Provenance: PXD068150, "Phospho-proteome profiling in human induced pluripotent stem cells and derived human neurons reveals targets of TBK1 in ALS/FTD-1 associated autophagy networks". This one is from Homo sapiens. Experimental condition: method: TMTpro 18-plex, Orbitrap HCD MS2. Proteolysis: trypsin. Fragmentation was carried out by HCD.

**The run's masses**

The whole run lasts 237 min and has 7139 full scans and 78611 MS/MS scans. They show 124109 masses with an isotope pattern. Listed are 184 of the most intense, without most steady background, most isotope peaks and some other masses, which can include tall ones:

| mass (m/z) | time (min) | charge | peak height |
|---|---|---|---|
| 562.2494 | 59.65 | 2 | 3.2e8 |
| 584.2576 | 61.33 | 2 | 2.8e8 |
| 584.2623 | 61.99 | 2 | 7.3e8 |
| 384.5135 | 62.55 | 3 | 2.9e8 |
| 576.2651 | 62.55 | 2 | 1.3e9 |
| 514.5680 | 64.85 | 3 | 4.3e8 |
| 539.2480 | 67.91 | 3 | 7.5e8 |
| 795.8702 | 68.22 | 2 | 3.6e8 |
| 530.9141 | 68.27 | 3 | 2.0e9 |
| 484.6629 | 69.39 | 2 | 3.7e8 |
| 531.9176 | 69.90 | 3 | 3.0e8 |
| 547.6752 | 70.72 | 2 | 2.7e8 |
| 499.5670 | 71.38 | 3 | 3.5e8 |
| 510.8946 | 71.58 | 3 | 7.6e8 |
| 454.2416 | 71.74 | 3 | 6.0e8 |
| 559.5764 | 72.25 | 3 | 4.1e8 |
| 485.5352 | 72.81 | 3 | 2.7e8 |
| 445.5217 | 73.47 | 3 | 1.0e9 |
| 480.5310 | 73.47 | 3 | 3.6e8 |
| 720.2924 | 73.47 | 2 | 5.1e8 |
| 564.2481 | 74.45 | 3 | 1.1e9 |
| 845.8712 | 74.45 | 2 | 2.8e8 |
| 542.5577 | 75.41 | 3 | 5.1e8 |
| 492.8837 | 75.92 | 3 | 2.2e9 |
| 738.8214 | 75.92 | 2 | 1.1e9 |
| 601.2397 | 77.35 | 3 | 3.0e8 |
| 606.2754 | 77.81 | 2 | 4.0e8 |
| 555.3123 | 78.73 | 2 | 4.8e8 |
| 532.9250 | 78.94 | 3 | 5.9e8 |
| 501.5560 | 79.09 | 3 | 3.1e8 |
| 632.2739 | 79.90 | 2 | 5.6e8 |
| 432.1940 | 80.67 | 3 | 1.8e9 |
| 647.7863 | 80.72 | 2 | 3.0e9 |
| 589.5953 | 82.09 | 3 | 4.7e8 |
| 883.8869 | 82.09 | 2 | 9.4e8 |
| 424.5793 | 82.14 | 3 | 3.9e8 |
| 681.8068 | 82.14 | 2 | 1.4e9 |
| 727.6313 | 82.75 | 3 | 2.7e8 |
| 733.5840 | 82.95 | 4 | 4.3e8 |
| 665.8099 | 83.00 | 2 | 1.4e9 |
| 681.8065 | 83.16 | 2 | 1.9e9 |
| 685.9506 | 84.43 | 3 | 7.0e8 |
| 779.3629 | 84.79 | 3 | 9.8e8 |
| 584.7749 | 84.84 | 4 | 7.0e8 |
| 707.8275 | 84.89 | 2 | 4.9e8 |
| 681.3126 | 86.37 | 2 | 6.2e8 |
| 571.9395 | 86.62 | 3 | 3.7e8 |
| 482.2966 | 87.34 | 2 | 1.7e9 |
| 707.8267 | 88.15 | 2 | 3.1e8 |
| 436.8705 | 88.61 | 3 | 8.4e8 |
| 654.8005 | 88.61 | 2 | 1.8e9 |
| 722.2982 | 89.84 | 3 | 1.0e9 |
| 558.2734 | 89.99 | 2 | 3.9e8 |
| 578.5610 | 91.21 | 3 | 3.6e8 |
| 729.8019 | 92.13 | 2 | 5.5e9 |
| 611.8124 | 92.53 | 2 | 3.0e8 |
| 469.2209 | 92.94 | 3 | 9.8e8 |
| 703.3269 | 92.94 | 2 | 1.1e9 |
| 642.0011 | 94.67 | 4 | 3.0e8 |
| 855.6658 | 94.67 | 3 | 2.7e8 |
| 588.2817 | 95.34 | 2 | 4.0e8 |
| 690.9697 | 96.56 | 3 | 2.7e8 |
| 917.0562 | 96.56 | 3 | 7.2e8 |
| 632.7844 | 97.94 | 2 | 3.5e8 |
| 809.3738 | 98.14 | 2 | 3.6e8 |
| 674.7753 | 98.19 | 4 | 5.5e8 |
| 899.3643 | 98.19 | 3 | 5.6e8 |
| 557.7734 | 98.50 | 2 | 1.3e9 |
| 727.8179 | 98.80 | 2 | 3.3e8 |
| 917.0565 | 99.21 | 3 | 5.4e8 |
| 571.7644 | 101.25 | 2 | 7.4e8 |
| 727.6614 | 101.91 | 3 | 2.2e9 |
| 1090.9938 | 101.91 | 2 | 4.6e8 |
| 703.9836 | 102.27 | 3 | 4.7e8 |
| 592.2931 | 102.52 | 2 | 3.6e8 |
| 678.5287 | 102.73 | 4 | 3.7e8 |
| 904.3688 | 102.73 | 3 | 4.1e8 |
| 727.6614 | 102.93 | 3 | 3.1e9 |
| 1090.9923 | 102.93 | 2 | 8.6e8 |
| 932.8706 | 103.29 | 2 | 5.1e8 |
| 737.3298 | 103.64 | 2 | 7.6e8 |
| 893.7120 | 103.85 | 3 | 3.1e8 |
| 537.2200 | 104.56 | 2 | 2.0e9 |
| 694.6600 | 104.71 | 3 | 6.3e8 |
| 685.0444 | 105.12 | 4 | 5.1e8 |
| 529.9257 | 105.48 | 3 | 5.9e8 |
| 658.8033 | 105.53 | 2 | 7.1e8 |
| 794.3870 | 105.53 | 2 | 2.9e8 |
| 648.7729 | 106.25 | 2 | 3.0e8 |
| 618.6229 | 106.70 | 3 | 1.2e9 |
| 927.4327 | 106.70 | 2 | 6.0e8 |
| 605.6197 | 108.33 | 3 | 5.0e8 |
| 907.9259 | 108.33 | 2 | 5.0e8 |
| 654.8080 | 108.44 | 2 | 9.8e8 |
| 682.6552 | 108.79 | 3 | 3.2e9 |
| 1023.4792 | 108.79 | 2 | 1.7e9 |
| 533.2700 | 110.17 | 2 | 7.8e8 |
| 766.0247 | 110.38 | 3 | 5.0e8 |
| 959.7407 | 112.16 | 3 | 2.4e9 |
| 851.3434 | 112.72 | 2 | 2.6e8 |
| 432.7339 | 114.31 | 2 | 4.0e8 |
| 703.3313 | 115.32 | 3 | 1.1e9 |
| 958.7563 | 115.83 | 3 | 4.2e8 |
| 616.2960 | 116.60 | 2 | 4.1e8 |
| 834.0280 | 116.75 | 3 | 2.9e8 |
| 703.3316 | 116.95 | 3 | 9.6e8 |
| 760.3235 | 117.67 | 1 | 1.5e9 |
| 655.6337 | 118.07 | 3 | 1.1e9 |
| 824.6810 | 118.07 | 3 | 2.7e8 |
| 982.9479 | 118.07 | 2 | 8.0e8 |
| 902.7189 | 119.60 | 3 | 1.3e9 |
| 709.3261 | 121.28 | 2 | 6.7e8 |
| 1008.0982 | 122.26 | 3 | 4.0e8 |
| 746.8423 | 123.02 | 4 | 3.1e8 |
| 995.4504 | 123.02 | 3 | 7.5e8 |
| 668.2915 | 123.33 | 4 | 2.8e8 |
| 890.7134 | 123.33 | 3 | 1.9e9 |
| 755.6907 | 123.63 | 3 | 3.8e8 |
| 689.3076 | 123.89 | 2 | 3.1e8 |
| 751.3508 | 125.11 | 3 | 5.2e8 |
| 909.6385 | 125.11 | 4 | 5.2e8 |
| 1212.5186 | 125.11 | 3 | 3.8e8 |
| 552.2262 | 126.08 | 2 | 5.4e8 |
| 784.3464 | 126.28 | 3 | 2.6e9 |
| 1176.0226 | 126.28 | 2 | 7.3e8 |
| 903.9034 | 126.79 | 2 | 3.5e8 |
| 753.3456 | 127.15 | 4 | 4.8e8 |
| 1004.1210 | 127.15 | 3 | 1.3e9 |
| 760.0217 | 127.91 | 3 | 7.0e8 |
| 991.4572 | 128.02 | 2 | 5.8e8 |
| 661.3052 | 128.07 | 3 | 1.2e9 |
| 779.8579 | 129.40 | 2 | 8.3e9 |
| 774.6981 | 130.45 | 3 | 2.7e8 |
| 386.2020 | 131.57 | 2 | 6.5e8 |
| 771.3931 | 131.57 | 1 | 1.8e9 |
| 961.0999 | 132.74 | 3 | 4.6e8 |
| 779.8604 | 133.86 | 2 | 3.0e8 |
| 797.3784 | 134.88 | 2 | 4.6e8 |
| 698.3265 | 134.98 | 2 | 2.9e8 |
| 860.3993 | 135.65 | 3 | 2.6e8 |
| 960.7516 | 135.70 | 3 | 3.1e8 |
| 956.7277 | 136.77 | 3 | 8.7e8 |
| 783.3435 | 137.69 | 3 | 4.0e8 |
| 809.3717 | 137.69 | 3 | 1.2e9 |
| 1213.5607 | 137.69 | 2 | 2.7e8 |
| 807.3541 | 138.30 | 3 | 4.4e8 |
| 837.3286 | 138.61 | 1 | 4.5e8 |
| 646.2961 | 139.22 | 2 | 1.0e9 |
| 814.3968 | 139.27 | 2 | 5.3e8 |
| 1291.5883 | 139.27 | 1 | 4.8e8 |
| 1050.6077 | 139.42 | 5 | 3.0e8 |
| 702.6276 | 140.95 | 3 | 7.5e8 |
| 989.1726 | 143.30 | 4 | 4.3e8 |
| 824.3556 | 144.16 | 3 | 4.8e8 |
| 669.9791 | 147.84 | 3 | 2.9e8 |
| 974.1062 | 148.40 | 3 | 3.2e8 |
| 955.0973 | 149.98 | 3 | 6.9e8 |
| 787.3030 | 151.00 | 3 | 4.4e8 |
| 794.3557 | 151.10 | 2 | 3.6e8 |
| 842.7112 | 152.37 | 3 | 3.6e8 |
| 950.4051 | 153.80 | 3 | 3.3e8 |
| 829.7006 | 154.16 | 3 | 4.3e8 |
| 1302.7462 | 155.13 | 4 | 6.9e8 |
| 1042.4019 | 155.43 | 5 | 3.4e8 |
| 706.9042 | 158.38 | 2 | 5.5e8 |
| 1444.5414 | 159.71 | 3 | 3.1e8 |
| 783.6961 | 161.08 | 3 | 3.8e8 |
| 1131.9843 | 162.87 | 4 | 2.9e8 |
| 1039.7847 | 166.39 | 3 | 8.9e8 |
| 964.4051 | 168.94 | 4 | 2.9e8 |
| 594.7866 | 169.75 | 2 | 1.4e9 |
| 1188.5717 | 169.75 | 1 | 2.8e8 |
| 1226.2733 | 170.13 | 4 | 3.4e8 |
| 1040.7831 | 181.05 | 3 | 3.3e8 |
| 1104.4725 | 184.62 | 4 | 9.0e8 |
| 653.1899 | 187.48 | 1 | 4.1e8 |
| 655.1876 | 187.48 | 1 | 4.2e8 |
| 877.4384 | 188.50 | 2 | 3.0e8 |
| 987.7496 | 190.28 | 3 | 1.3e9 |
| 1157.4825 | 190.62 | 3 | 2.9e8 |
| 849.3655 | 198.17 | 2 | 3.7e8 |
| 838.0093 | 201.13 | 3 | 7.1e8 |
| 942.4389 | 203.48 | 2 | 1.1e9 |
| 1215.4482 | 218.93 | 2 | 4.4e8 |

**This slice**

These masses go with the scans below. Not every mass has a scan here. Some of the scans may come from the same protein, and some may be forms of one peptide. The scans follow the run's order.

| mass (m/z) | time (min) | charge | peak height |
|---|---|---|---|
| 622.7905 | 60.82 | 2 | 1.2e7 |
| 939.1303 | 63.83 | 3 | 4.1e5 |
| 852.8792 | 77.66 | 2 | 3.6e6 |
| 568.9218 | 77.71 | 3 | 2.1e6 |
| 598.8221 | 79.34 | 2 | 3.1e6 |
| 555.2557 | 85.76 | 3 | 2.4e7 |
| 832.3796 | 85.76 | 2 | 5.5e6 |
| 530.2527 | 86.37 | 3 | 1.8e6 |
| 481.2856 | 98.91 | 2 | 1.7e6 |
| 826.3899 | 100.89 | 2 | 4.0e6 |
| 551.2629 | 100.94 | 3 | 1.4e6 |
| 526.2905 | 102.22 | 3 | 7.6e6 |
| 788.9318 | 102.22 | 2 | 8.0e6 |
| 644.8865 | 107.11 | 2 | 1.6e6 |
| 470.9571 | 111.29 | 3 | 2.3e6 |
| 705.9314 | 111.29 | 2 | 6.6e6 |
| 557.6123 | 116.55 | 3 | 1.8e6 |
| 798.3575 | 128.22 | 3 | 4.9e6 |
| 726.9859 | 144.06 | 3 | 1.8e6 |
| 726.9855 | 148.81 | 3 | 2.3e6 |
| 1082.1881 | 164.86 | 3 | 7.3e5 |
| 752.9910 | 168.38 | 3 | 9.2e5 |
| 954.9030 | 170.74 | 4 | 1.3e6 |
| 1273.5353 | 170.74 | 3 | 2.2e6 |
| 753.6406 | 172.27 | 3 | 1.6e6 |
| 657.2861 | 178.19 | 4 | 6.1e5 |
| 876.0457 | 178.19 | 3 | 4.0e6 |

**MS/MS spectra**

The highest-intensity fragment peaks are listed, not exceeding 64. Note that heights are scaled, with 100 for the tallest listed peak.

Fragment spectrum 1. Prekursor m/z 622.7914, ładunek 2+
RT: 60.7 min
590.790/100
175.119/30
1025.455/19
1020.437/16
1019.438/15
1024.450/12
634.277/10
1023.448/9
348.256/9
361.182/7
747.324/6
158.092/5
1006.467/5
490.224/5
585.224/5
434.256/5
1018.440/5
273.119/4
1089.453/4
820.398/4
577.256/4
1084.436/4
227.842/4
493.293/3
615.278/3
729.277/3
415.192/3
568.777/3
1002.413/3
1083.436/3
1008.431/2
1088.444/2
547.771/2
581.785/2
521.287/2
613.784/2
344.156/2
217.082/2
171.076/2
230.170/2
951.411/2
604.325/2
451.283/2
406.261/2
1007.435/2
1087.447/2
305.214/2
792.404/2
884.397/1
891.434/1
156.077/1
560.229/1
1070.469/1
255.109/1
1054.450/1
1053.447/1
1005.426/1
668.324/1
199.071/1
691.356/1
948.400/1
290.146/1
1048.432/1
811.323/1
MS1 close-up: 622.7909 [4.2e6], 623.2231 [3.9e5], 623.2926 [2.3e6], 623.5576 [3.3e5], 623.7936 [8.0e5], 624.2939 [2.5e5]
Peaks accounted for: precursor-CH4SO++ (590.79), y_1 (175.12), y_3 (361.18), y_7-CH4SO (747.32), y_1-NH3 (158.09), b_7-CH4SO (1006.47), y_4 (490.22), b_1 (434.26), y_2-NH3 (273.12), b_5-CH4SO (820.40), y_5 (577.26), a_2 (493.29), b_2 (521.29), precursor-H2O++ (613.78), y_3-NH3 (344.16), b_3-CH4SO (604.33), a_1 (406.26), tag ion (305.21), b_5 (884.40), b_6-CH4SO (891.43), y_5-NH3 (560.23), b_7 (1070.47), b_3 (668.32), b_4-CH4SO (691.36), y_2 (290.15), y_7 (811.32)
Proposed sequence: [+304.2071]-ESM[+15.9949]SEADR
ID confidence: near certain, 99%
Next best: n/a
From: Histone-lysine N-methyltransferase EHMT1 (EHMT1, Q9H9B1)

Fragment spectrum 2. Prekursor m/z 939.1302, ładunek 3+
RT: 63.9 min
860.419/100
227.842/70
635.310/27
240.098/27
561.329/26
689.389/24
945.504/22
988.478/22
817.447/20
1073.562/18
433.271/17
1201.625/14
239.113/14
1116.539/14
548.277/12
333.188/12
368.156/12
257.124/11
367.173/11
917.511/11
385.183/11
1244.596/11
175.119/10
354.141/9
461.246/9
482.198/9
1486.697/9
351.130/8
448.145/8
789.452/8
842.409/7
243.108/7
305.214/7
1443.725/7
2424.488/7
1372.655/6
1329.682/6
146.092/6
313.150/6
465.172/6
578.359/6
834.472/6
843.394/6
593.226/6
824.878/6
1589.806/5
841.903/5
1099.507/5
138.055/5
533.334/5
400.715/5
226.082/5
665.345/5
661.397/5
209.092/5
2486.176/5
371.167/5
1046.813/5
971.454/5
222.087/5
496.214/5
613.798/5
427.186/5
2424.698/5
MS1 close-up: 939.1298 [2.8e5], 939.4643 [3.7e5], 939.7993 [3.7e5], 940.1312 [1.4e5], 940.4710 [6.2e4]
Peaks accounted for: y_8 (860.42), y_6 (635.31), b_2 (561.33), b_3 (689.39), b_5 (945.50), y_9 (988.48), b_4 (817.45), b_6 (1073.56), b_1 (433.27), b_7 (1201.63), y_10 (1116.54), y_5 (548.28), y_3 (333.19), internal-QQ (257.12), a_5 (917.51), internal-QQQ (385.18), y_11 (1244.60), y_1 (175.12), y_4 (461.25), y_13 (1486.70), a_4 (789.45), y_8-H2O (842.41), internal-QN (243.11), tag ion (305.21), b_9 (1443.73), y_12 (1372.66), b_8 (1329.68), internal-PQS (313.15), y_8-NH3 (843.39), y_10-NH3 (1099.51), a_2 (533.33), a_3 (661.40), internal-QQN (371.17), y_9-NH3 (971.45), y_11-H2O++ (613.80)
Proposed sequence: [+304.2071]-QQQQQQQQNQQQQPQSSQGTR
ID confidence: near certain, 99%
Next best: n/a
From: MYND-type zinc finger-containing chromatin reader ZMYND8 (ZMYND8, Q9ULU4)

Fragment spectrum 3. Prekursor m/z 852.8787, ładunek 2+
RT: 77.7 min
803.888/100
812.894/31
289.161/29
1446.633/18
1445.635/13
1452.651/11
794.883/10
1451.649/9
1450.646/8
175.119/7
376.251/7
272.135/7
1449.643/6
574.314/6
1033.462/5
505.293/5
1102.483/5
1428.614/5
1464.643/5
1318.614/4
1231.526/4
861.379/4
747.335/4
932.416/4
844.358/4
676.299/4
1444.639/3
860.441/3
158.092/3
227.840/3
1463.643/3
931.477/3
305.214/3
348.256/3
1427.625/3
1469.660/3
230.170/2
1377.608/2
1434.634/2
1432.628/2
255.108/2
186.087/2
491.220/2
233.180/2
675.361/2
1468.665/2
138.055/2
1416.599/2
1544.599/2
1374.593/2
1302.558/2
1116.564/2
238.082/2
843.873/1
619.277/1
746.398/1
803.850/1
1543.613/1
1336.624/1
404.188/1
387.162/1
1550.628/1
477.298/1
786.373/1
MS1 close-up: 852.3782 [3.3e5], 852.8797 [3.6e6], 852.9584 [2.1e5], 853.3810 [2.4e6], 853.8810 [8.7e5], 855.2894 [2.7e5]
Peaks accounted for: precursor-H3PO4++ (803.89), y_2 (289.16), y_1 (175.12), b_1 (376.25), y_2-NH3 (272.14), b_3-H3PO4 (574.31), y_10 (1033.46), b_2 (505.29), y_11-H3PO4 (1102.48), b_11-H3PO4 (1318.61), y_12-H3PO4 (1231.53), y_8 (861.38), y_7 (747.34), y_9 (932.42), precursor-NH3++ (844.36), y_6 (676.30), b_6-H3PO4 (860.44), y_1-NH3 (158.09), b_7-H3PO4 (931.48), tag ion (305.21), a_1 (348.26), internal-AN (186.09), y_4 (491.22), b_4-H3PO4 (675.36), b_11 (1416.60), b_9-H3PO4 (1116.56), precursor-H2O++ (843.87), y_5 (619.28), b_5-H3PO4 (746.40), y_3 (404.19), y_3-NH3 (387.16), a_2 (477.30)
Proposed sequence: [+304.2071]-AES[+79.9663]TANAGQSDNR
ID confidence: near certain, 99%
Next best: n/a
From: Ankyrin repeat domain-containing protein 17 (ANKRD17, O75179)

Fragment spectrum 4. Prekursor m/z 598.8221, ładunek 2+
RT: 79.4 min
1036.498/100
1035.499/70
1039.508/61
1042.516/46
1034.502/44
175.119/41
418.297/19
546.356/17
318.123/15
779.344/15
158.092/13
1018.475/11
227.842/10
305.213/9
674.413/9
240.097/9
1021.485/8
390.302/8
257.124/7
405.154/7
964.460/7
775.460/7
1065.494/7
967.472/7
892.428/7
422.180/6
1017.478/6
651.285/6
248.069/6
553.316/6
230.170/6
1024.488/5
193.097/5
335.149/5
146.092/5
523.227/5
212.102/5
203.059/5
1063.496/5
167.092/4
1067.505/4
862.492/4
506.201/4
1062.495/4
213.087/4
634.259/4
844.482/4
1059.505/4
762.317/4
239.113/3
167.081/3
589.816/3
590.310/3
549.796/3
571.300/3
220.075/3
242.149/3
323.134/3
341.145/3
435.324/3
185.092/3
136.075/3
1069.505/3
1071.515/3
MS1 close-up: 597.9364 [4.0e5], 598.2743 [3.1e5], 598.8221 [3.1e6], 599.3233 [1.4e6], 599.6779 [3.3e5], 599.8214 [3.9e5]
Peaks accounted for: y_1 (175.12), b_1 (418.30), b_2 (546.36), y_2-NH3 (318.12), y_6 (779.34), y_1-NH3 (158.09), tag ion (305.21), b_3 (674.41), a_1 (390.30), y_3-NH3 (405.15), b_4 (775.46), y_3 (422.18), y_5 (651.29), y_2 (335.15), y_4 (523.23), b_5 (862.49), y_4-NH3 (506.20), y_5-NH3 (634.26), b_5-H2O (844.48), y_6-NH3 (762.32), precursor-H2O++ (589.82), precursor-NH3++ (590.31)
Proposed sequence: [+304.2071]-LQQTSC[+57.0215]R
ID confidence: near certain, 99%
Next best: n/a
From: Retinoic acid receptor responder protein 2 (RARRES2, Q99969)

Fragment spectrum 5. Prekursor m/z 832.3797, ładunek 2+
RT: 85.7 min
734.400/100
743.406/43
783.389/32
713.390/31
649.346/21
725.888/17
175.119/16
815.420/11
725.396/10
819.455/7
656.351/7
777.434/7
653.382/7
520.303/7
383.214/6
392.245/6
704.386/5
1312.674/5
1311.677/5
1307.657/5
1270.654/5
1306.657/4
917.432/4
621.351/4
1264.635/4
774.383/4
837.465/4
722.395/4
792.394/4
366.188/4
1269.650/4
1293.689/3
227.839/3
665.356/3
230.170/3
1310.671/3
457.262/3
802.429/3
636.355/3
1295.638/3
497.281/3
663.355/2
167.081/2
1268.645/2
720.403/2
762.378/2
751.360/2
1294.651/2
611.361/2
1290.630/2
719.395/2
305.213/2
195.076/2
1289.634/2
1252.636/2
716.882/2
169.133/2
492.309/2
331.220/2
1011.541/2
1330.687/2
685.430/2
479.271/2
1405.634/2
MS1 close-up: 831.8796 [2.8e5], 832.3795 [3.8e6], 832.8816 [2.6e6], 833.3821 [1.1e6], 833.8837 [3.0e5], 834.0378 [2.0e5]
Peaks accounted for: precursor-H3PO4++ (783.39), b_3 (649.35), y_1 (175.12), b_5-H3PO4 (815.42), y_6-H3PO4 (653.38), b_2 (520.30), b_1 (392.25), y_8-H3PO4 (917.43), a_3 (621.35), y_4-H3PO4 (457.26), y_6 (751.36), tag ion (305.21), a_2 (492.31), y_2 (331.22), b_7-H3PO4 (1011.54)
Proposed sequence: [+304.2071]-SQEPS[+79.9663]PVGS[+79.9663]RR
ID confidence: near certain, 99%
Next best: n/a
From: Protein Aster-A (GRAMD1A, Q96CP6)

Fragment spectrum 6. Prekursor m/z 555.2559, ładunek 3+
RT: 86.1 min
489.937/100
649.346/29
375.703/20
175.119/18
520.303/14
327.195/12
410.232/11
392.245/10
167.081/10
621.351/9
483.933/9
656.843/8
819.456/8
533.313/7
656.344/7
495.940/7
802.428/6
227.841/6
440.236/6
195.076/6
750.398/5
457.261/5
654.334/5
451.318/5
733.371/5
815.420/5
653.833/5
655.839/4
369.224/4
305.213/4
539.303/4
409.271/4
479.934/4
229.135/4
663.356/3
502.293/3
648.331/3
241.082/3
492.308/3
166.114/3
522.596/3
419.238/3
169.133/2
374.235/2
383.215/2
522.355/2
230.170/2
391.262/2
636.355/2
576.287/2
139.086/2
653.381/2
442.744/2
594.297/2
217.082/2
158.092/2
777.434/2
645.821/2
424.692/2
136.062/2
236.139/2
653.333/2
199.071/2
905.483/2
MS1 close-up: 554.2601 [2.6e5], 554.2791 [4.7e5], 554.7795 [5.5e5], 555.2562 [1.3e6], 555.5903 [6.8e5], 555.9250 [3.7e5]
Same neutral mass as scan 5, in a different charge state and at about the same time. Recurring here: that scan's b_1, b_2, b_3 and y_1.
Peaks accounted for: b_3 (649.35), y_1 (175.12), b_2 (520.30), y_6-H3PO4++ (327.20), b_1 (392.25), a_3 (621.35), y_4-H3PO4 (457.26), b_5-H3PO4 (815.42), tag ion (305.21), y_4-H3PO4++ (229.14), b_2-H2O (502.29), a_2 (492.31), y_2++ (166.11), precursor-H3PO4+++ (522.60), y_6-H3PO4 (653.38), y_1-NH3 (158.09)
Proposed sequence: [+304.2071]-SQEPS[+79.9663]PVGS[+79.9663]RR
ID confidence: near certain, 99%
Next best: n/a
From: Protein Aster-A (GRAMD1A, Q96CP6)

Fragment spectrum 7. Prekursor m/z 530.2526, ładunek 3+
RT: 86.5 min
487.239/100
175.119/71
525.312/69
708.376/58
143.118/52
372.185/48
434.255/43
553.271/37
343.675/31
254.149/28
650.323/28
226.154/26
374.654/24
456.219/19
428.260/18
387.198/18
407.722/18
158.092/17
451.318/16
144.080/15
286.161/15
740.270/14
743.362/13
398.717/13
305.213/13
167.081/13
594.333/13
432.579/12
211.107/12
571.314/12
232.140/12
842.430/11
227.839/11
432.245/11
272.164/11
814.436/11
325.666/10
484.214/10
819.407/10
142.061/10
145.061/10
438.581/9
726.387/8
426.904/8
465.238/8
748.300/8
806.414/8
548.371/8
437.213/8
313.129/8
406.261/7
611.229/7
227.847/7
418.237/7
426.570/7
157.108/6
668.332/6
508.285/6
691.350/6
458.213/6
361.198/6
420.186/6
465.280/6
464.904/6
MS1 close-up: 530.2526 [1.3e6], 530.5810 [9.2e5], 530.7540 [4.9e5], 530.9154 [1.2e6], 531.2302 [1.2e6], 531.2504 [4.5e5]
Peaks accounted for: y_1 (175.12), b_1 (434.26), y_5-H3PO4 (553.27), internal-GVP (254.15), y_6-H3PO4 (650.32), y_6++ (374.65), y_4-H3PO4 (456.22), y_3 (387.20), y_1-NH3 (158.09), b_2++ (286.16), tag ion (305.21), b_2 (571.31), y_6-H3PO4++ (325.67), y_6 (748.30), y_8-H3PO4 (806.41), a_1 (406.26), y_1-H2O (157.11), b_3-NH3 (668.33)
Proposed sequence: [+304.2071]-EHNGVPPS[+79.9663]PDR
ID confidence: near certain, 99%
Next best: n/a
From: Keratinocyte differentiation factor 1 (KDF1, Q8NAX2) (or a close relative)

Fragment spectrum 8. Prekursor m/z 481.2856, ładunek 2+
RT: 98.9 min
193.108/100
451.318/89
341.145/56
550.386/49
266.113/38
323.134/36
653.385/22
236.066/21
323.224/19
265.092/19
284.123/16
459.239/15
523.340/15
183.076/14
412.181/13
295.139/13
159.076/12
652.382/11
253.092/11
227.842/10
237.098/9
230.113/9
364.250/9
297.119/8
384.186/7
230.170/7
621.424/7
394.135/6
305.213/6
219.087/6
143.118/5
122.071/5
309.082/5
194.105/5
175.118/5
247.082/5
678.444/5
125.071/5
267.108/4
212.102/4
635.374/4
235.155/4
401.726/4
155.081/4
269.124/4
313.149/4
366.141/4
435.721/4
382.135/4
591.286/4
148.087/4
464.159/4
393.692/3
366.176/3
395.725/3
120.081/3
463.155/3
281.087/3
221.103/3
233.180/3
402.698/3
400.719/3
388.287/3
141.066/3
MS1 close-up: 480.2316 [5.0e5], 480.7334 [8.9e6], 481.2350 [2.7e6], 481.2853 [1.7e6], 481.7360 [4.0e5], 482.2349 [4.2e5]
Peaks accounted for: y_1 (451.32), b_4 (341.15), y_2 (550.39), b_3-H2O (266.11), b_4-H2O (323.13), b_3 (284.12), b_5 (412.18), a_2 (159.08), a_5 (384.19), y_3 (621.42), tag ion (305.21), y_4 (678.44), internal-PG (155.08), a_4 (313.15)
Proposed sequence: ADPGAVK[+304.2071]
ID confidence: very likely, 85%
Next best: n/a
From: MYND-type zinc finger-containing chromatin reader ZMYND8 (ZMYND8, Q9ULU4)

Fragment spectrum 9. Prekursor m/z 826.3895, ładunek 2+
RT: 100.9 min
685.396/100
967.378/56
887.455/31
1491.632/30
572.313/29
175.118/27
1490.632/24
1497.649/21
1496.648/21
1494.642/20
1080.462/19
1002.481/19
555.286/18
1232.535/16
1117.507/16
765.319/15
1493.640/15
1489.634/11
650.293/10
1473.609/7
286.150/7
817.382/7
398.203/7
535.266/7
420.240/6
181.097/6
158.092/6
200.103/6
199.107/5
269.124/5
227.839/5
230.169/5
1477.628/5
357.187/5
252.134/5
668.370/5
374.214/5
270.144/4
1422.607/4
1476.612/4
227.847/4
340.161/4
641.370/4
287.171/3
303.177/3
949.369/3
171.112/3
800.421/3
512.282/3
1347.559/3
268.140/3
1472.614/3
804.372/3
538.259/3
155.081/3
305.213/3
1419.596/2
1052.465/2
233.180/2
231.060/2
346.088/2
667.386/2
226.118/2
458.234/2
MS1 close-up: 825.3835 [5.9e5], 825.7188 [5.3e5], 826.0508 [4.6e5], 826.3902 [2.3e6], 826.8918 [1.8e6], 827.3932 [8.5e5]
Peaks accounted for: y_6 (685.40), b_6 (967.38), y_8 (887.46), y_5 (572.31), y_1 (175.12), b_7 (1080.46), y_9 (1002.48), y_5-NH3 (555.29), y_11 (1232.54), y_10 (1117.51), b_4 (765.32), b_3 (650.29), y_2-NH3 (286.15), precursor-H2O++ (817.38), internal-PTAQ (398.20), b_2 (535.27), b_1 (420.24), internal-PT-H2O (181.10), y_1-NH3 (158.09), internal-AQ (200.10), internal-PT (199.11), y_3-NH3 (357.19), internal-PTA-H2O (252.13), y_6-NH3 (668.37), y_3 (374.21), internal-PTA (270.14), y_2 (303.18), b_6-H2O (949.37), internal-PT-CO (171.11), y_7 (800.42), tag ion (305.21), a_7 (1052.47), internal-DD (231.06), internal-DDD (346.09), y_6-H2O (667.39), y_4-NH3 (458.23)
Proposed sequence: [+304.2071]-DDDDSDIPTAQR
ID confidence: near certain, 99%
Next best: n/a
From: C-Jun-amino-terminal kinase-interacting protein 4 (SPAG9, O60271)

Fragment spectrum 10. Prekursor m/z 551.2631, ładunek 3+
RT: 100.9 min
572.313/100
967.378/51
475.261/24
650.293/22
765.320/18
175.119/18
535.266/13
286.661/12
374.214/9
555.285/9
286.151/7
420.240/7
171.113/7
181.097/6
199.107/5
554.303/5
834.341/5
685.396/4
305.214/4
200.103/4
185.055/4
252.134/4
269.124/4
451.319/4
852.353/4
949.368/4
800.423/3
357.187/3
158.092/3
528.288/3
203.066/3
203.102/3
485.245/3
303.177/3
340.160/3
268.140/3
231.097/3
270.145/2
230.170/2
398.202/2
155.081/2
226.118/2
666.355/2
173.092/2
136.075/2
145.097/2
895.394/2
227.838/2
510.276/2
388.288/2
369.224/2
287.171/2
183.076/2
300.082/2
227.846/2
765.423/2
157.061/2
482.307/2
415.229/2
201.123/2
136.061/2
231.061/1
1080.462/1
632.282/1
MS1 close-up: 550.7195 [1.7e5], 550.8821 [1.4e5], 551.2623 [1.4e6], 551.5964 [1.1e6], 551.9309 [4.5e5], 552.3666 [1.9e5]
The same neutral mass as scan 9, in a different charge state and at about the same time. The peaks in common include scan 9's b_6, b_7, y_1, y_2, y_3, y_5, y_6 and y_7.
Peaks accounted for: y_5 (572.31), b_6 (967.38), y_4 (475.26), b_3 (650.29), b_4 (765.32), y_1 (175.12), b_2 (535.27), y_5++ (286.66), y_3 (374.21), y_5-NH3 (555.29), y_2-NH3 (286.15), b_1 (420.24), internal-PT-CO (171.11), internal-PT-H2O (181.10), internal-PT (199.11), y_5-H2O (554.30), b_5-H2O (834.34), y_6 (685.40), tag ion (305.21), internal-AQ (200.10), internal-DS-H2O (185.06), internal-PTA-H2O (252.13), b_5 (852.35), b_6-H2O (949.37), y_7 (800.42), y_3-NH3 (357.19), y_1-NH3 (158.09), internal-DS (203.07), y_2 (303.18), internal-PTA (270.15), internal-PTAQ (398.20), internal-TA-H2O (155.08), internal-TA (173.09), internal-TA-CO (145.10), internal-DD (231.06), b_7 (1080.46), b_3-H2O (632.28)
Proposed sequence: [+304.2071]-DDDDSDIPTAQR
ID confidence: near certain, 99%
Next best: n/a
From: C-Jun-amino-terminal kinase-interacting protein 4 (SPAG9, O60271)

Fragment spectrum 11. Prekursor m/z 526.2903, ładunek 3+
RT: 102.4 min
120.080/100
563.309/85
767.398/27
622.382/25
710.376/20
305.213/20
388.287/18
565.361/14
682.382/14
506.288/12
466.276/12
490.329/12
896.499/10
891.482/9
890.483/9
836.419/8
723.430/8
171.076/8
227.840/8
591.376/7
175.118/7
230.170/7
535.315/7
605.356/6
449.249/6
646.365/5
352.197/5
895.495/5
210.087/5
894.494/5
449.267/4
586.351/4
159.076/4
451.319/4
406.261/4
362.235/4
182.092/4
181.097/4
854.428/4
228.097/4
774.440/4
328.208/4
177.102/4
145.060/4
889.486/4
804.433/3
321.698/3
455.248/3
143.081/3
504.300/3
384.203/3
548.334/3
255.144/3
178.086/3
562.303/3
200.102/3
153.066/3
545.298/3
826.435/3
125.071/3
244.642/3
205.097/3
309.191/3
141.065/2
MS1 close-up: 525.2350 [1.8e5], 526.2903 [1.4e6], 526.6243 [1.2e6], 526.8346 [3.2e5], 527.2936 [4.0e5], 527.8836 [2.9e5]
Peaks accounted for: F immonium (120.08), b_4 (563.31), b_6 (767.40), y_3 (622.38), b_5 (710.38), tag ion (305.21), y_2 (565.36), a_5 (682.38), b_3 (506.29), internal-GK[+304.2071] (490.33), b_7-H2O (836.42), y_4 (723.43), internal-TGK[+304.2071] (591.38), a_4 (535.32), y_3-NH3 (605.36), b_2 (449.27), internal-TG (159.08), b_1 (362.24), b_7 (854.43), internal-GF-CO (177.10), internal-SG (145.06), y_2-NH3 (548.33), b_4-H2O (545.30), a_7 (826.44), internal-GF (205.10), internal-TG-H2O (141.07)
Proposed sequence: [+304.2071]-GSGGFGSTGK[+304.2071]N
ID confidence: near certain, 99%
Next best: n/a
From: Deoxyuridine 5'-triphosphate nucleotidohydrolase, mitochondrial (DUT, P33316)

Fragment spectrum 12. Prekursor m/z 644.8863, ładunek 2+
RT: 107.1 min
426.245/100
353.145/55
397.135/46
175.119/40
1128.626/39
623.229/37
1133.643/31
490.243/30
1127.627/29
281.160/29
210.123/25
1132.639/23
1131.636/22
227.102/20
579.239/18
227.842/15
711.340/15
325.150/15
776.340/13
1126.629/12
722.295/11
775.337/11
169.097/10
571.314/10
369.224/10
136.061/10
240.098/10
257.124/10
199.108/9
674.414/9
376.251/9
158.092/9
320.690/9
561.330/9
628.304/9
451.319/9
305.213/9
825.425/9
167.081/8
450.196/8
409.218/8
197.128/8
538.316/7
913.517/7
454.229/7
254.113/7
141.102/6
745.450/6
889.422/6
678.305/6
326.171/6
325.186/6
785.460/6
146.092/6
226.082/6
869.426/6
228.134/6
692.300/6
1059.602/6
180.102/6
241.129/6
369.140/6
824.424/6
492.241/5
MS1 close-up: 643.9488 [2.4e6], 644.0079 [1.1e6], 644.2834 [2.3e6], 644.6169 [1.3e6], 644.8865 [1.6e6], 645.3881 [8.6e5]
Peaks accounted for: y_1 (175.12), b_4 (674.41), b_1 (376.25), y_1-NH3 (158.09), b_3 (561.33), tag ion (305.21), y_9 (913.52), b_5 (745.45), y_8 (785.46)
Proposed sequence: [+304.2071]-AQGIAQGAIR
ID confidence: very likely, 90%
Next best: n/a
From: Laminin subunit beta-2 (LAMB2, P55268)

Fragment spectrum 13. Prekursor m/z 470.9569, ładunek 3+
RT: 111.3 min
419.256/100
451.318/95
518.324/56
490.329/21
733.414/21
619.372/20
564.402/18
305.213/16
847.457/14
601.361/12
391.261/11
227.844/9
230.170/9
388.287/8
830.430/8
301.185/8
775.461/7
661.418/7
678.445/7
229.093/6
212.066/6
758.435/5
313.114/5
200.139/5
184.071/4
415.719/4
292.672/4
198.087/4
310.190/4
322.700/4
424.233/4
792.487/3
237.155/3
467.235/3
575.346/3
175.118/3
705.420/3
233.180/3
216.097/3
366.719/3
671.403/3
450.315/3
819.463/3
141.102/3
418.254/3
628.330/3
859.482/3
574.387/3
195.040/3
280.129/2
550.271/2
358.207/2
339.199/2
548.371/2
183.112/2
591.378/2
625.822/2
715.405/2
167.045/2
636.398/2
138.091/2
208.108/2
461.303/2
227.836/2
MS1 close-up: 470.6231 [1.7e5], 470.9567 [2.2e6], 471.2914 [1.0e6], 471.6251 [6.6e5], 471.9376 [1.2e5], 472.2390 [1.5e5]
Peaks accounted for: b_1 (419.26), y_1 (451.32), b_2 (518.32), a_2 (490.33), b_4 (733.41), b_3 (619.37), y_2 (564.40), tag ion (305.21), b_5 (847.46), b_3-H2O (601.36), a_1 (391.26), b_5-NH3 (830.43), y_4-NH3 (775.46), y_3-NH3 (661.42), y_3 (678.45), internal-NN (229.09), internal-TN-H2O (198.09), y_4 (792.49), a_4 (705.42), internal-TN (216.10), a_5 (819.46), a_3 (591.38), b_4-H2O (715.41)
Proposed sequence: [+304.2071]-NVTNNLK[+304.2071]
ID confidence: near certain, 99%
Next best: n/a
From: Tropomyosin alpha-3 chain (TPM3, P06753) (or a close relative)

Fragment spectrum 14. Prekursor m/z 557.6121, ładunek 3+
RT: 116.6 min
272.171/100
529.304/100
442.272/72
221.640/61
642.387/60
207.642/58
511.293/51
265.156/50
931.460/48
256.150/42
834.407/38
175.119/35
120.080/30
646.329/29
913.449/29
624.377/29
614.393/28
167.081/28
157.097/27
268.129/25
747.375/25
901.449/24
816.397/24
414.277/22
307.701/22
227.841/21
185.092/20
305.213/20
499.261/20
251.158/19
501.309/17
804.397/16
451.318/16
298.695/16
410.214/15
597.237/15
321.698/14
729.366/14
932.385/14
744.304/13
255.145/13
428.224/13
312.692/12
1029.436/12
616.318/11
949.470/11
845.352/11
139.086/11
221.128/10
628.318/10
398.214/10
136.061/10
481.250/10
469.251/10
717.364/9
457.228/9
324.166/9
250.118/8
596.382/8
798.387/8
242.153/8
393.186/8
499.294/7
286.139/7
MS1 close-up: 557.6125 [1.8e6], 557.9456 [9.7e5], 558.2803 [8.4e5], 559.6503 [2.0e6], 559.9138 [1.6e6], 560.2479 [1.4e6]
Peaks accounted for: y_2 (272.17), b_2 (529.30), b_1 (442.27), b_1++ (221.64), b_3 (642.39), b_2-H2O (511.29), b_2++ (265.16), y_9-H3PO4 (931.46), b_2-H2O++ (256.15), y_8-H3PO4 (834.41), y_1 (175.12), F immonium (120.08), y_6-H3PO4 (646.33), b_3-H2O (624.38), a_3 (614.39), internal-PS-H2O (167.08), internal-PS-CO (157.10), internal-PST-H2O (268.13), y_7-H3PO4 (747.38), a_1 (414.28), internal-PS (185.09), tag ion (305.21), y_5-H3PO4 (499.26), a_2 (501.31), y_5 (597.24), b_3++ (321.70), y_8 (932.39), y_6 (744.30), y_2-NH3 (255.15), y_4-H3PO4 (428.22), b_3-H2O++ (312.69), y_9 (1029.44), y_7 (845.35), internal-PST (286.14)
Proposed sequence: [+304.2071]-HSLPSTFASS[+79.9663]PR
ID confidence: very likely, 95%
Next best: n/a
From: Keratinocyte differentiation factor 1 (KDF1, Q8NAX2) (or a close relative)

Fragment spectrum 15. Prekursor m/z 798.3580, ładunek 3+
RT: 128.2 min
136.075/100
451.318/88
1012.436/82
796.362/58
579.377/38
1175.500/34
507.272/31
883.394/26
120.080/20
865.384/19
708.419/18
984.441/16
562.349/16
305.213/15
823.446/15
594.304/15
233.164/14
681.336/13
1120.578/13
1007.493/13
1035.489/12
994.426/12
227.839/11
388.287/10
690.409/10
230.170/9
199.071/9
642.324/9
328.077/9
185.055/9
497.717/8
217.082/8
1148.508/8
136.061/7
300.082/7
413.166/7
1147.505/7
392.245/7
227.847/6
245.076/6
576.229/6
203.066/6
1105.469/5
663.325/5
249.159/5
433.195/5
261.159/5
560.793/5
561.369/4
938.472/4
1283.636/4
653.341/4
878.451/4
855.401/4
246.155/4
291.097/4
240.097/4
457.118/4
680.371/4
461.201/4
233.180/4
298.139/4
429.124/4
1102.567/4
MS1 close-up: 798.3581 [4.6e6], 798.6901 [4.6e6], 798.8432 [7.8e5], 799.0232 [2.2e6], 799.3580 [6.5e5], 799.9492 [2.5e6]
Peaks accounted for: Y immonium (136.08), y_1 (451.32), b_7 (1012.44), b_5 (796.36), y_2 (579.38), b_8 (1175.50), b_2 (507.27), b_6 (883.39), b_6-H2O (865.38), y_3 (708.42), a_7 (984.44), y_2-NH3 (562.35), tag ion (305.21), y_4 (823.45), b_3 (594.30), b_4 (681.34), y_7-H3PO4 (1120.58), y_6-H3PO4 (1007.49), b_7-H2O (994.43), y_3-H2O (690.41), internal-SE-H2O (199.07), y_8-H3PO4++ (642.32), internal-DS-H2O (185.06), internal-SE (217.08), a_8 isotope (1148.51), a_8 (1147.51), b_1 (392.25), internal-DE (245.08), internal-DS (203.07), y_6 (1105.47), b_4-H2O (663.33), y_7-H3PO4++ (560.79), y_2-H2O (561.37), y_5 (938.47), y_8-H3PO4 (1283.64), a_4 (653.34), a_6 (855.40)
Proposed sequence: [+304.2071]-SDSSDSEYIS[+79.9663]DDEQK[+304.2071]
ID confidence: near certain, 99%
Next best: n/a
From: MYND-type zinc finger-containing chromatin reader ZMYND8 (ZMYND8, Q9ULU4)

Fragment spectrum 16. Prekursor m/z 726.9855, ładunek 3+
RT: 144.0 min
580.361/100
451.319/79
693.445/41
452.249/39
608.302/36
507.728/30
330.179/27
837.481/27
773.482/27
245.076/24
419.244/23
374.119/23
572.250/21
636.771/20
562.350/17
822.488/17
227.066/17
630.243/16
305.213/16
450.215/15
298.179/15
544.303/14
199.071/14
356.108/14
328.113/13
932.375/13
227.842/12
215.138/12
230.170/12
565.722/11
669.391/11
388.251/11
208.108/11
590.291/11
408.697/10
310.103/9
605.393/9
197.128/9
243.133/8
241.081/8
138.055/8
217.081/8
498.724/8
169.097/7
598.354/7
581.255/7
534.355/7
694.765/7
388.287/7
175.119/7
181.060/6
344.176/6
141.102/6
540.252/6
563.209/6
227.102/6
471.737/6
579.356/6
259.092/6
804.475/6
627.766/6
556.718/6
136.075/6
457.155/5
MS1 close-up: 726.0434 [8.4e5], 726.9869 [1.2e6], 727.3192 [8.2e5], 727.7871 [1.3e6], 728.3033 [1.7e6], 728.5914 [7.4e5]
Peaks accounted for: y_2 (580.36), y_1 (451.32), y_3 (693.45), b_1 (452.25), b_3-H3PO4 (608.30), internal-DEE (374.12), y_2-H2O (562.35), y_4 (822.49), tag ion (305.21), internal-DEE-H2O (356.11), b_5 (932.38), y_4-H2O (804.48)
Proposed sequence: [+304.2071]-M[+15.9949]SS[+79.9663]PET[+79.9663]DEEIEK[+304.2071]
ID confidence: very likely, 90%
Next best: [+304.2071]-M[+15.9949]S[+79.9663]SPET[+79.9663]DEEIEK[+304.2071], long shot, 10%
From: BRCA1-A complex subunit Abraxas 1 (ABRAXAS1, Q6UWZ7)

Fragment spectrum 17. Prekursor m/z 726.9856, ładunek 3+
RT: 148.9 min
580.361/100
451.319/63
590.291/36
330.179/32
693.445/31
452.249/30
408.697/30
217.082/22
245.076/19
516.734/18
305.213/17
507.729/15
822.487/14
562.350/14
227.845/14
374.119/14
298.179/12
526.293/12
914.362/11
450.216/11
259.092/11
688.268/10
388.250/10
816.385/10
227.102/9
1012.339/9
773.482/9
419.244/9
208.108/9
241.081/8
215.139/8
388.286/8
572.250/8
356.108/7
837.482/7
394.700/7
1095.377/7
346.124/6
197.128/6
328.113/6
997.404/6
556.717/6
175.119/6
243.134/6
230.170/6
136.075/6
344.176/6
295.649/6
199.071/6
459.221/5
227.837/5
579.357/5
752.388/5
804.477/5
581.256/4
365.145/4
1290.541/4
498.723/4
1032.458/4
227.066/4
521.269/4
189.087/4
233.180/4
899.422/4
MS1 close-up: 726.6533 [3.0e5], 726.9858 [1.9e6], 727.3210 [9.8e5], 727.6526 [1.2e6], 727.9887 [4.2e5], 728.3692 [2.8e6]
The same precursor as scan 16, but 5 min later. A modification may sit on another residue here, which would move the fragments between the two sites. The peaks in common include that scan's b_1, y_1, y_2, y_3 and y_4.
Peaks accounted for: y_2 (580.36), y_1 (451.32), y_3 (693.45), b_1 (452.25), tag ion (305.21), y_4 (822.49), y_2-H2O (562.35), internal-DEE (374.12), b_5-H3PO4 (914.36), b_3-H3PO4 (688.27), b_5 (1012.34), internal-DEE-H2O (356.11), b_6-H2O (1095.38), internal-ETD (346.12), internal-ETD-H2O (328.11), y_4-H2O (804.48), b_2-H3PO4 (521.27)
Proposed sequence: [+304.2071]-M[+15.9949]S[+79.9663]S[+79.9663]PETDEEIEK[+304.2071]
ID confidence: near certain, 99%
Next best: n/a
From: BRCA1-A complex subunit Abraxas 1 (ABRAXAS1, Q6UWZ7)

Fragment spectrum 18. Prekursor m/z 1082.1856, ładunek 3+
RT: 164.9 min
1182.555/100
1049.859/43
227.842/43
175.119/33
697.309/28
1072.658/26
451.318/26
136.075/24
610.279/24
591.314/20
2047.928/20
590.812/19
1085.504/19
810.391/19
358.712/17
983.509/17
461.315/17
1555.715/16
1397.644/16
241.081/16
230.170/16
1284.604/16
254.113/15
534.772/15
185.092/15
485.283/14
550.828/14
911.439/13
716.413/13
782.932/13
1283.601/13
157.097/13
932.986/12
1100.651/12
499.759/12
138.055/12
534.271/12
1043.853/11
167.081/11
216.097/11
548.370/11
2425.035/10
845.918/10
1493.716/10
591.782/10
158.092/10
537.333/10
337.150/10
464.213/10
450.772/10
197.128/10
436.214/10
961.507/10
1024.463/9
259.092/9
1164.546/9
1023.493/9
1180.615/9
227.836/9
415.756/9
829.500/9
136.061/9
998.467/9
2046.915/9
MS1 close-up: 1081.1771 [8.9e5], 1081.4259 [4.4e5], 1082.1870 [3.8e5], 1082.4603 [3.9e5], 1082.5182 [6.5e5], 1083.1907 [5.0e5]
Peaks accounted for: y_12 (1182.56), y_1 (175.12), y_7 (697.31), Y immonium (136.08), y_6 (610.28), b_7-H2O++ isotope (591.31), y_21 isotope (2047.93), b_7-H2O++ (590.81), y_11 (1085.50), y_8 (810.39), b_3-H3PO4++ (358.71), b_1 (461.32), y_16 (1555.72), y_14 (1397.64), y_13 isotope (1284.60), b_6-H2O++ isotope (534.77), internal-PS (185.09), b_7-H3PO4++ (550.83), y_9 (911.44), b_3-H3PO4 (716.41), y_13 (1283.60), internal-PS-CO (157.10), b_7-H3PO4 (1100.65), b_5++ (499.76), b_6-H2O++ (534.27), internal-PS-H2O (167.08), internal-TN (216.10), y_12++ (591.78), y_1-NH3 (158.09), b_5-H3PO4++ (450.77), y_4 (436.21), y_12-H2O (1164.55), b_16-NH3++ (1023.49), b_7-H2O (1180.62), b_4-H3PO4 (829.50), y_10 (998.47), y_21 (2046.92)
Proposed sequence: [+304.2071]-RWS[+79.9663]LASLPSSGYGTNTPSSTLSSSSSSR
ID confidence: near certain, 99%
Next best: n/a
From: Microtubule-associated serine/threonine-protein kinase 3 (MAST3, O60307)

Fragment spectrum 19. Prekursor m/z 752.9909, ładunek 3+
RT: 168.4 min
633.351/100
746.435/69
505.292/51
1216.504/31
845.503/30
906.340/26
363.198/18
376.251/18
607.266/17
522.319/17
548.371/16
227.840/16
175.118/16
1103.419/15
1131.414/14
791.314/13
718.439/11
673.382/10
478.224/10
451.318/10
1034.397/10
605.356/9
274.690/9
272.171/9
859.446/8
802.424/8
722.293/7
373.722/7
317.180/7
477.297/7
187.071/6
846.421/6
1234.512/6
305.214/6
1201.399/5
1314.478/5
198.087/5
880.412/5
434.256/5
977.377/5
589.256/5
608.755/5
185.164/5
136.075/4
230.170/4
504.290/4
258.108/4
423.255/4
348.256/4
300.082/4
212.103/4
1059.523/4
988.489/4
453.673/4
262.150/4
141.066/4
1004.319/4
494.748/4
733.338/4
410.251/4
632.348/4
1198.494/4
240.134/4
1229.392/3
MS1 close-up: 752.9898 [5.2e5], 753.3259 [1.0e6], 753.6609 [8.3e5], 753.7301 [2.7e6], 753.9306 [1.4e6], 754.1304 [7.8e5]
Peaks accounted for: b_3 (633.35), b_4 (746.44), b_2 (505.29), b_5 (845.50), y_8-H3PO4 (906.34), y_3 (363.20), b_1 (376.25), y_5 (607.27), y_1 (175.12), y_7-H3PO4 (791.31), a_4 (718.44), y_4 (478.22), y_10-H3PO4 (1034.40), a_3 (605.36), y_6 (722.29), a_2 (477.30), internal-AD (187.07), tag ion (305.21), y_11-H3PO4 (1201.40), y_12-H3PO4 (1314.48), y_9-H3PO4 (977.38), y_5-H2O (589.26), internal-EQ (258.11), a_1 (348.26), y_8-H3PO4++ (453.67), y_2 (262.15), y_8 (1004.32)
Proposed sequence: [+304.2071]-AEQLVLS[+79.9663]GADS[+79.9663]DEDTSR
ID confidence: near certain, 99%
Next best: n/a
From: Isoform 2 of Protein cordon-bleu (COBL, O75128-2)

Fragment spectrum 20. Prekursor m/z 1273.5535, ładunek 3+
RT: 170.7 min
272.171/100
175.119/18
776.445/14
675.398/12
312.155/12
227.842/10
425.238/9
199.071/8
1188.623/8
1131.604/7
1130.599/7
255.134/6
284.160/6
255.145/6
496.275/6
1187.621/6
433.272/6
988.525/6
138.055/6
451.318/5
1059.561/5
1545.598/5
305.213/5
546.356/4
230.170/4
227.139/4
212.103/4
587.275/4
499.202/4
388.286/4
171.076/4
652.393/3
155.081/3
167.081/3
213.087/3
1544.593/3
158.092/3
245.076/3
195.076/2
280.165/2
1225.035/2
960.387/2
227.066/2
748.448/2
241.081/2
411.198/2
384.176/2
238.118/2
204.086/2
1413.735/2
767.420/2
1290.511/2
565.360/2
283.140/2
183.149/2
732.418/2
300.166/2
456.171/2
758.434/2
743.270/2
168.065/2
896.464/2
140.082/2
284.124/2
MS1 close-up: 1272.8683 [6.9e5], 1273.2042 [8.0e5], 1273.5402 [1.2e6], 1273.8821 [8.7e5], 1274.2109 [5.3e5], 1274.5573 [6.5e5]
Peaks accounted for: y_2 (272.17), y_1 (175.12), b_4 (776.45), b_3 (675.40), b_9 isotope (1188.62), b_8 isotope (1131.60), b_8 (1130.60), y_2-NH3 (255.15), b_9 (1187.62), b_1 (433.27), b_6 (988.53), b_7 (1059.56), y_14-H3PO4 isotope (1545.60), tag ion (305.21), b_2 (546.36), internal-GPG (212.10), y_5 (587.28), internal-GP (155.08), internal-PD (213.09), y_14-H3PO4 (1544.59), y_1-NH3 (158.09), internal-ED (245.08), y_8 (960.39), internal-ED-H2O (227.07), a_4 (748.45), internal-PGAGQ (411.20), internal-AGPG (283.14), b_4-H2O (758.43), internal-PDA (284.12)
Proposed sequence: [+304.2071]-QLETPDAAGPGAGQAS[+79.9663]PLEGS[+79.9663]EAEEEEDAEDPR with an M+2 precursor
ID confidence: very likely, 85%
Next best: n/a
From: NK1 transcription factor-related protein 2 (NKX1-2, Q9UD57)

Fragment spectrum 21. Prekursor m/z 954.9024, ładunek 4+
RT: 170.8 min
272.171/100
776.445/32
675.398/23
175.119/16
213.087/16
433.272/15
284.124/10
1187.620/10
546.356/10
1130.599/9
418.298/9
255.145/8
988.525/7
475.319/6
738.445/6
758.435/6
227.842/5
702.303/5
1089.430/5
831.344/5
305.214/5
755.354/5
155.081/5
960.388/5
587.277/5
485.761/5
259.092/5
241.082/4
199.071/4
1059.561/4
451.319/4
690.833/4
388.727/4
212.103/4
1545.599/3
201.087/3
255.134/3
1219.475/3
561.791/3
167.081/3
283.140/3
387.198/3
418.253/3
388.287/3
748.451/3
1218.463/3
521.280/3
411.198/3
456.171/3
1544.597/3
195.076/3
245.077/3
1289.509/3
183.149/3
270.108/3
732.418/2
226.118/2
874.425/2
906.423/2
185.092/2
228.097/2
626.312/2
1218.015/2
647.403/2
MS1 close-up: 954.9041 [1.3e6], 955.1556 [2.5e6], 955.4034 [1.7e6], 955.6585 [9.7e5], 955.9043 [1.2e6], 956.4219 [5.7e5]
Peaks accounted for: y_2 (272.17), b_4 (776.45), b_3 (675.40), y_1 (175.12), internal-PD (213.09), b_1 (433.27), internal-PDA (284.12), b_9 (1187.62), b_2 (546.36), b_8 (1130.60), y_2-NH3 (255.15), b_6 (988.53), b_4-H2O (758.44), y_6 (702.30), y_9 (1089.43), y_7 (831.34), tag ion (305.21), internal-GP (155.08), y_8 (960.39), y_5 (587.28), internal-EE (259.09), internal-EE-H2O (241.08), b_7 (1059.56), internal-GPG (212.10), y_14-H3PO4 isotope (1545.60), internal-EA (201.09), y_10 isotope (1219.48), internal-AGPG (283.14), y_3 (387.20), a_4 (748.45), y_10 (1218.46), internal-PGAGQ (411.20), y_14-H3PO4 (1544.60), internal-ED (245.08), y_11 (1289.51), internal-AGP (226.12), internal-PD-CO (185.09), a_3 (647.40)
Proposed sequence: [+304.2071]-QLETPDAAGPGAGQAS[+79.9663]PLEGS[+79.9663]EAEEEEDAEDPR
ID confidence: near certain, 99%
Next best: n/a
From: NK1 transcription factor-related protein 2 (NKX1-2, Q9UD57)

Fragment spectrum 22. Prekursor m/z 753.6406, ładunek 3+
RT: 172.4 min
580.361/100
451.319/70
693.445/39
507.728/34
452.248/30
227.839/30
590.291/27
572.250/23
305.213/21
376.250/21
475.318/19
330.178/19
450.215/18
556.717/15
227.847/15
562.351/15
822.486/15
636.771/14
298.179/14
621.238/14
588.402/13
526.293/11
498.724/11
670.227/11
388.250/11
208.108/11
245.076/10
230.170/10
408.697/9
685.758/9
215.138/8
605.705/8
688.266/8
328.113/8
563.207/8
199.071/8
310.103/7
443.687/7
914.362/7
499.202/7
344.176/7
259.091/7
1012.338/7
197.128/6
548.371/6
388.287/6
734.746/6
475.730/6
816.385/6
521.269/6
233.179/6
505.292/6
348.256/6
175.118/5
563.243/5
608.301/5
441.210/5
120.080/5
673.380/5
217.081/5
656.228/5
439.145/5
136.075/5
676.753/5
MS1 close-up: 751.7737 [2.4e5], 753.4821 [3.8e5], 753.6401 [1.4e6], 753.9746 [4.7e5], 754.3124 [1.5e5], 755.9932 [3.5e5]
Against scan 17, this peptide measures about 79.97 Da heavier. Recurring here: that scan's b_1, b_5, y_1, y_2, y_3 and y_4.
Peaks accounted for: y_2 (580.36), y_1 (451.32), y_3 (693.45), b_1 (452.25), tag ion (305.21), y_2-H2O (562.35), y_4 (822.49), b_3-H3PO4 (688.27), b_5-H3PO4 (914.36), b_5 (1012.34), b_2-H3PO4 (521.27)
Proposed sequence: [+304.2071]-M[+15.9949]S[+79.9663]S[+79.9663]PET[+79.9663]DEEIEK[+304.2071]
ID confidence: very likely, 95%
Next best: n/a
From: BRCA1-A complex subunit Abraxas 1 (ABRAXAS1, Q6UWZ7)

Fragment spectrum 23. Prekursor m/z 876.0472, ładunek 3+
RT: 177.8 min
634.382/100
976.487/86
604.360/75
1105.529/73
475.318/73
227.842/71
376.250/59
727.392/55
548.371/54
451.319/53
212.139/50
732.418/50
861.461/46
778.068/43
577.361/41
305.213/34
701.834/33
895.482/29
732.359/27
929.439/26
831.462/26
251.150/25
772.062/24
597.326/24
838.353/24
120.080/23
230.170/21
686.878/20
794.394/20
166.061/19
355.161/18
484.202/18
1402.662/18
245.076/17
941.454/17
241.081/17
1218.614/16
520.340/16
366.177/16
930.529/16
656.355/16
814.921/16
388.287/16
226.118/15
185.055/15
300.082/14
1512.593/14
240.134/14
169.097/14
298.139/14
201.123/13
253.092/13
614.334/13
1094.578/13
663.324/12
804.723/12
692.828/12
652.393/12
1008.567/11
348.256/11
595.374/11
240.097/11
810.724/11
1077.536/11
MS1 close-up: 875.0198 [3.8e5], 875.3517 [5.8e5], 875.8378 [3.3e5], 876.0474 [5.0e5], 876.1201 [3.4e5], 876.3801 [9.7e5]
Peaks accounted for: y_4-H3PO4 (634.38), b_6 (976.49), b_3 (604.36), b_7 (1105.53), b_2 (475.32), b_1 (376.25), y_1 (451.32), b_4 (732.42), b_5 (861.46), y_3-H3PO4 (577.36), tag ion (305.21), y_4 (732.36), y_6-H3PO4 (929.44), b_10-H3PO4 (1402.66), internal-ED (245.08), b_8 (1218.61), y_2-H3PO4 (520.34), a_1 (348.26), a_7 (1077.54)
Proposed sequence: [+304.2071]-AVEQEDELS[+79.9663]DVS[+79.9663]QGGS[+79.9663]K[+304.2071]
ID confidence: near certain, 98%
Next best: n/a
From: C-Jun-amino-terminal kinase-interacting protein 4 (SPAG9, O60271)

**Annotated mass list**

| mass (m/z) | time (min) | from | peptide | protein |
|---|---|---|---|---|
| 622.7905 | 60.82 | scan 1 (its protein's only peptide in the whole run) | [+304.2071]-ESM[+15.9949]SEADR | EHMT1 (rests on one peptide) |
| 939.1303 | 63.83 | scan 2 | [+304.2071]-QQQQQQQQNQQQQPQSSQGTR | ZMYND8 |
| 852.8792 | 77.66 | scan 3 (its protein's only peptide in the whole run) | [+304.2071]-AES[+79.9663]TANAGQSDNR | ANKRD17 (rests on one peptide) |
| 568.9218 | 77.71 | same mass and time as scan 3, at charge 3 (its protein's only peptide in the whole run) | [+304.2071]-AES[+79.9663]TANAGQSDNR | ANKRD17 (rests on one peptide) |
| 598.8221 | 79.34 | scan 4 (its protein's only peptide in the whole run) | [+304.2071]-LQQTSC[+57.0215]R | RARRES2 (rests on one peptide) |
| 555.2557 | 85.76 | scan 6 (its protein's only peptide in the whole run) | [+304.2071]-SQEPS[+79.9663]PVGS[+79.9663]RR | GRAMD1A (rests on one peptide) |
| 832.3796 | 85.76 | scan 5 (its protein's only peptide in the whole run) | [+304.2071]-SQEPS[+79.9663]PVGS[+79.9663]RR | GRAMD1A (rests on one peptide) |
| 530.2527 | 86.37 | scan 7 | [+304.2071]-EHNGVPPS[+79.9663]PDR | KDF1 (or a close relative) |
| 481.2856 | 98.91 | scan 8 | ADPGAVK[+304.2071] | ZMYND8 |
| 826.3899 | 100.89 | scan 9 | [+304.2071]-DDDDSDIPTAQR | SPAG9 |
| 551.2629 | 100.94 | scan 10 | [+304.2071]-DDDDSDIPTAQR | SPAG9 |
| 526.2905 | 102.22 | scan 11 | [+304.2071]-GSGGFGSTGK[+304.2071]N | DUT |
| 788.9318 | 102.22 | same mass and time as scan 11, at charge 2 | [+304.2071]-GSGGFGSTGK[+304.2071]N | DUT |
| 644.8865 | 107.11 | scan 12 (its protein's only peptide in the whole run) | [+304.2071]-AQGIAQGAIR | LAMB2 (rests on one peptide) |
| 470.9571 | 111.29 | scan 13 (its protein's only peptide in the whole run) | [+304.2071]-NVTNNLK[+304.2071] | TPM3 (or a close relative) (rests on one peptide) |
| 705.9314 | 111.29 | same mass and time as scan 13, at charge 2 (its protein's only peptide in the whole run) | [+304.2071]-NVTNNLK[+304.2071] | TPM3 (or a close relative) (rests on one peptide) |
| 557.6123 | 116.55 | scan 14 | [+304.2071]-HSLPSTFASS[+79.9663]PR | KDF1 (or a close relative) |
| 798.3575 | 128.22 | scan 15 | [+304.2071]-SDSSDSEYIS[+79.9663]DDEQK[+304.2071] | ZMYND8 |
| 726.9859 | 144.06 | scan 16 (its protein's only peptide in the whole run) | [+304.2071]-M[+15.9949]SS[+79.9663]PET[+79.9663]DEEIEK[+304.2071] (site uncertain) | ABRAXAS1 (rests on one peptide) |
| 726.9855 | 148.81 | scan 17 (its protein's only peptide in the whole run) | [+304.2071]-M[+15.9949]S[+79.9663]S[+79.9663]PETDEEIEK[+304.2071] | ABRAXAS1 (rests on one peptide) |
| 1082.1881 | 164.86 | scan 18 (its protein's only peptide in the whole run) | [+304.2071]-RWS[+79.9663]LASLPSSGYGTNTPSSTLSSSSSSR | MAST3 (rests on one peptide) |
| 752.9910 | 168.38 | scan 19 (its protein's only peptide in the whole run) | [+304.2071]-AEQLVLS[+79.9663]GADS[+79.9663]DEDTSR | COBL (rests on one peptide) |
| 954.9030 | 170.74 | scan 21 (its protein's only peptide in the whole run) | [+304.2071]-QLETPDAAGPGAGQAS[+79.9663]PLEGS[+79.9663]EAEEEEDAEDPR | NKX1-2 (rests on one peptide) |
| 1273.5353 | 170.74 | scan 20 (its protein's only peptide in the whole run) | [+304.2071]-QLETPDAAGPGAGQAS[+79.9663]PLEGS[+79.9663]EAEEEEDAEDPR with an M+2 precursor | NKX1-2 (rests on one peptide) |
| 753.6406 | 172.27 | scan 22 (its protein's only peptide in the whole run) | [+304.2071]-M[+15.9949]S[+79.9663]S[+79.9663]PET[+79.9663]DEEIEK[+304.2071] | ABRAXAS1 (rests on one peptide) |
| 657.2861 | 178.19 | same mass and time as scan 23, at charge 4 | [+304.2071]-AVEQEDELS[+79.9663]DVS[+79.9663]QGGS[+79.9663]K[+304.2071] | SPAG9 |
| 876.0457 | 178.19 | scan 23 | [+304.2071]-AVEQEDELS[+79.9663]DVS[+79.9663]QGGS[+79.9663]K[+304.2071] | SPAG9 |

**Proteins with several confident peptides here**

- Scans 2, 8 and 15: 3 peptides of MYND-type zinc finger-containing chromatin reader ZMYND8 (ZMYND8, Q9ULU4). These scans cover residues 595-609, 658-664 and 840-860 of its 1186 residues.
- Scans 7 and 14: 2 peptides of Keratinocyte differentiation factor 1 (KDF1, Q8NAX2). These scans cover residues 130-140 and 200-211 of its 398 residues.
- Scans 9, 10 and 23: 2 peptides of C-Jun-amino-terminal kinase-interacting protein 4 (SPAG9, O60271). These scans cover residues 257-273 and 489-500 of its 1321 residues.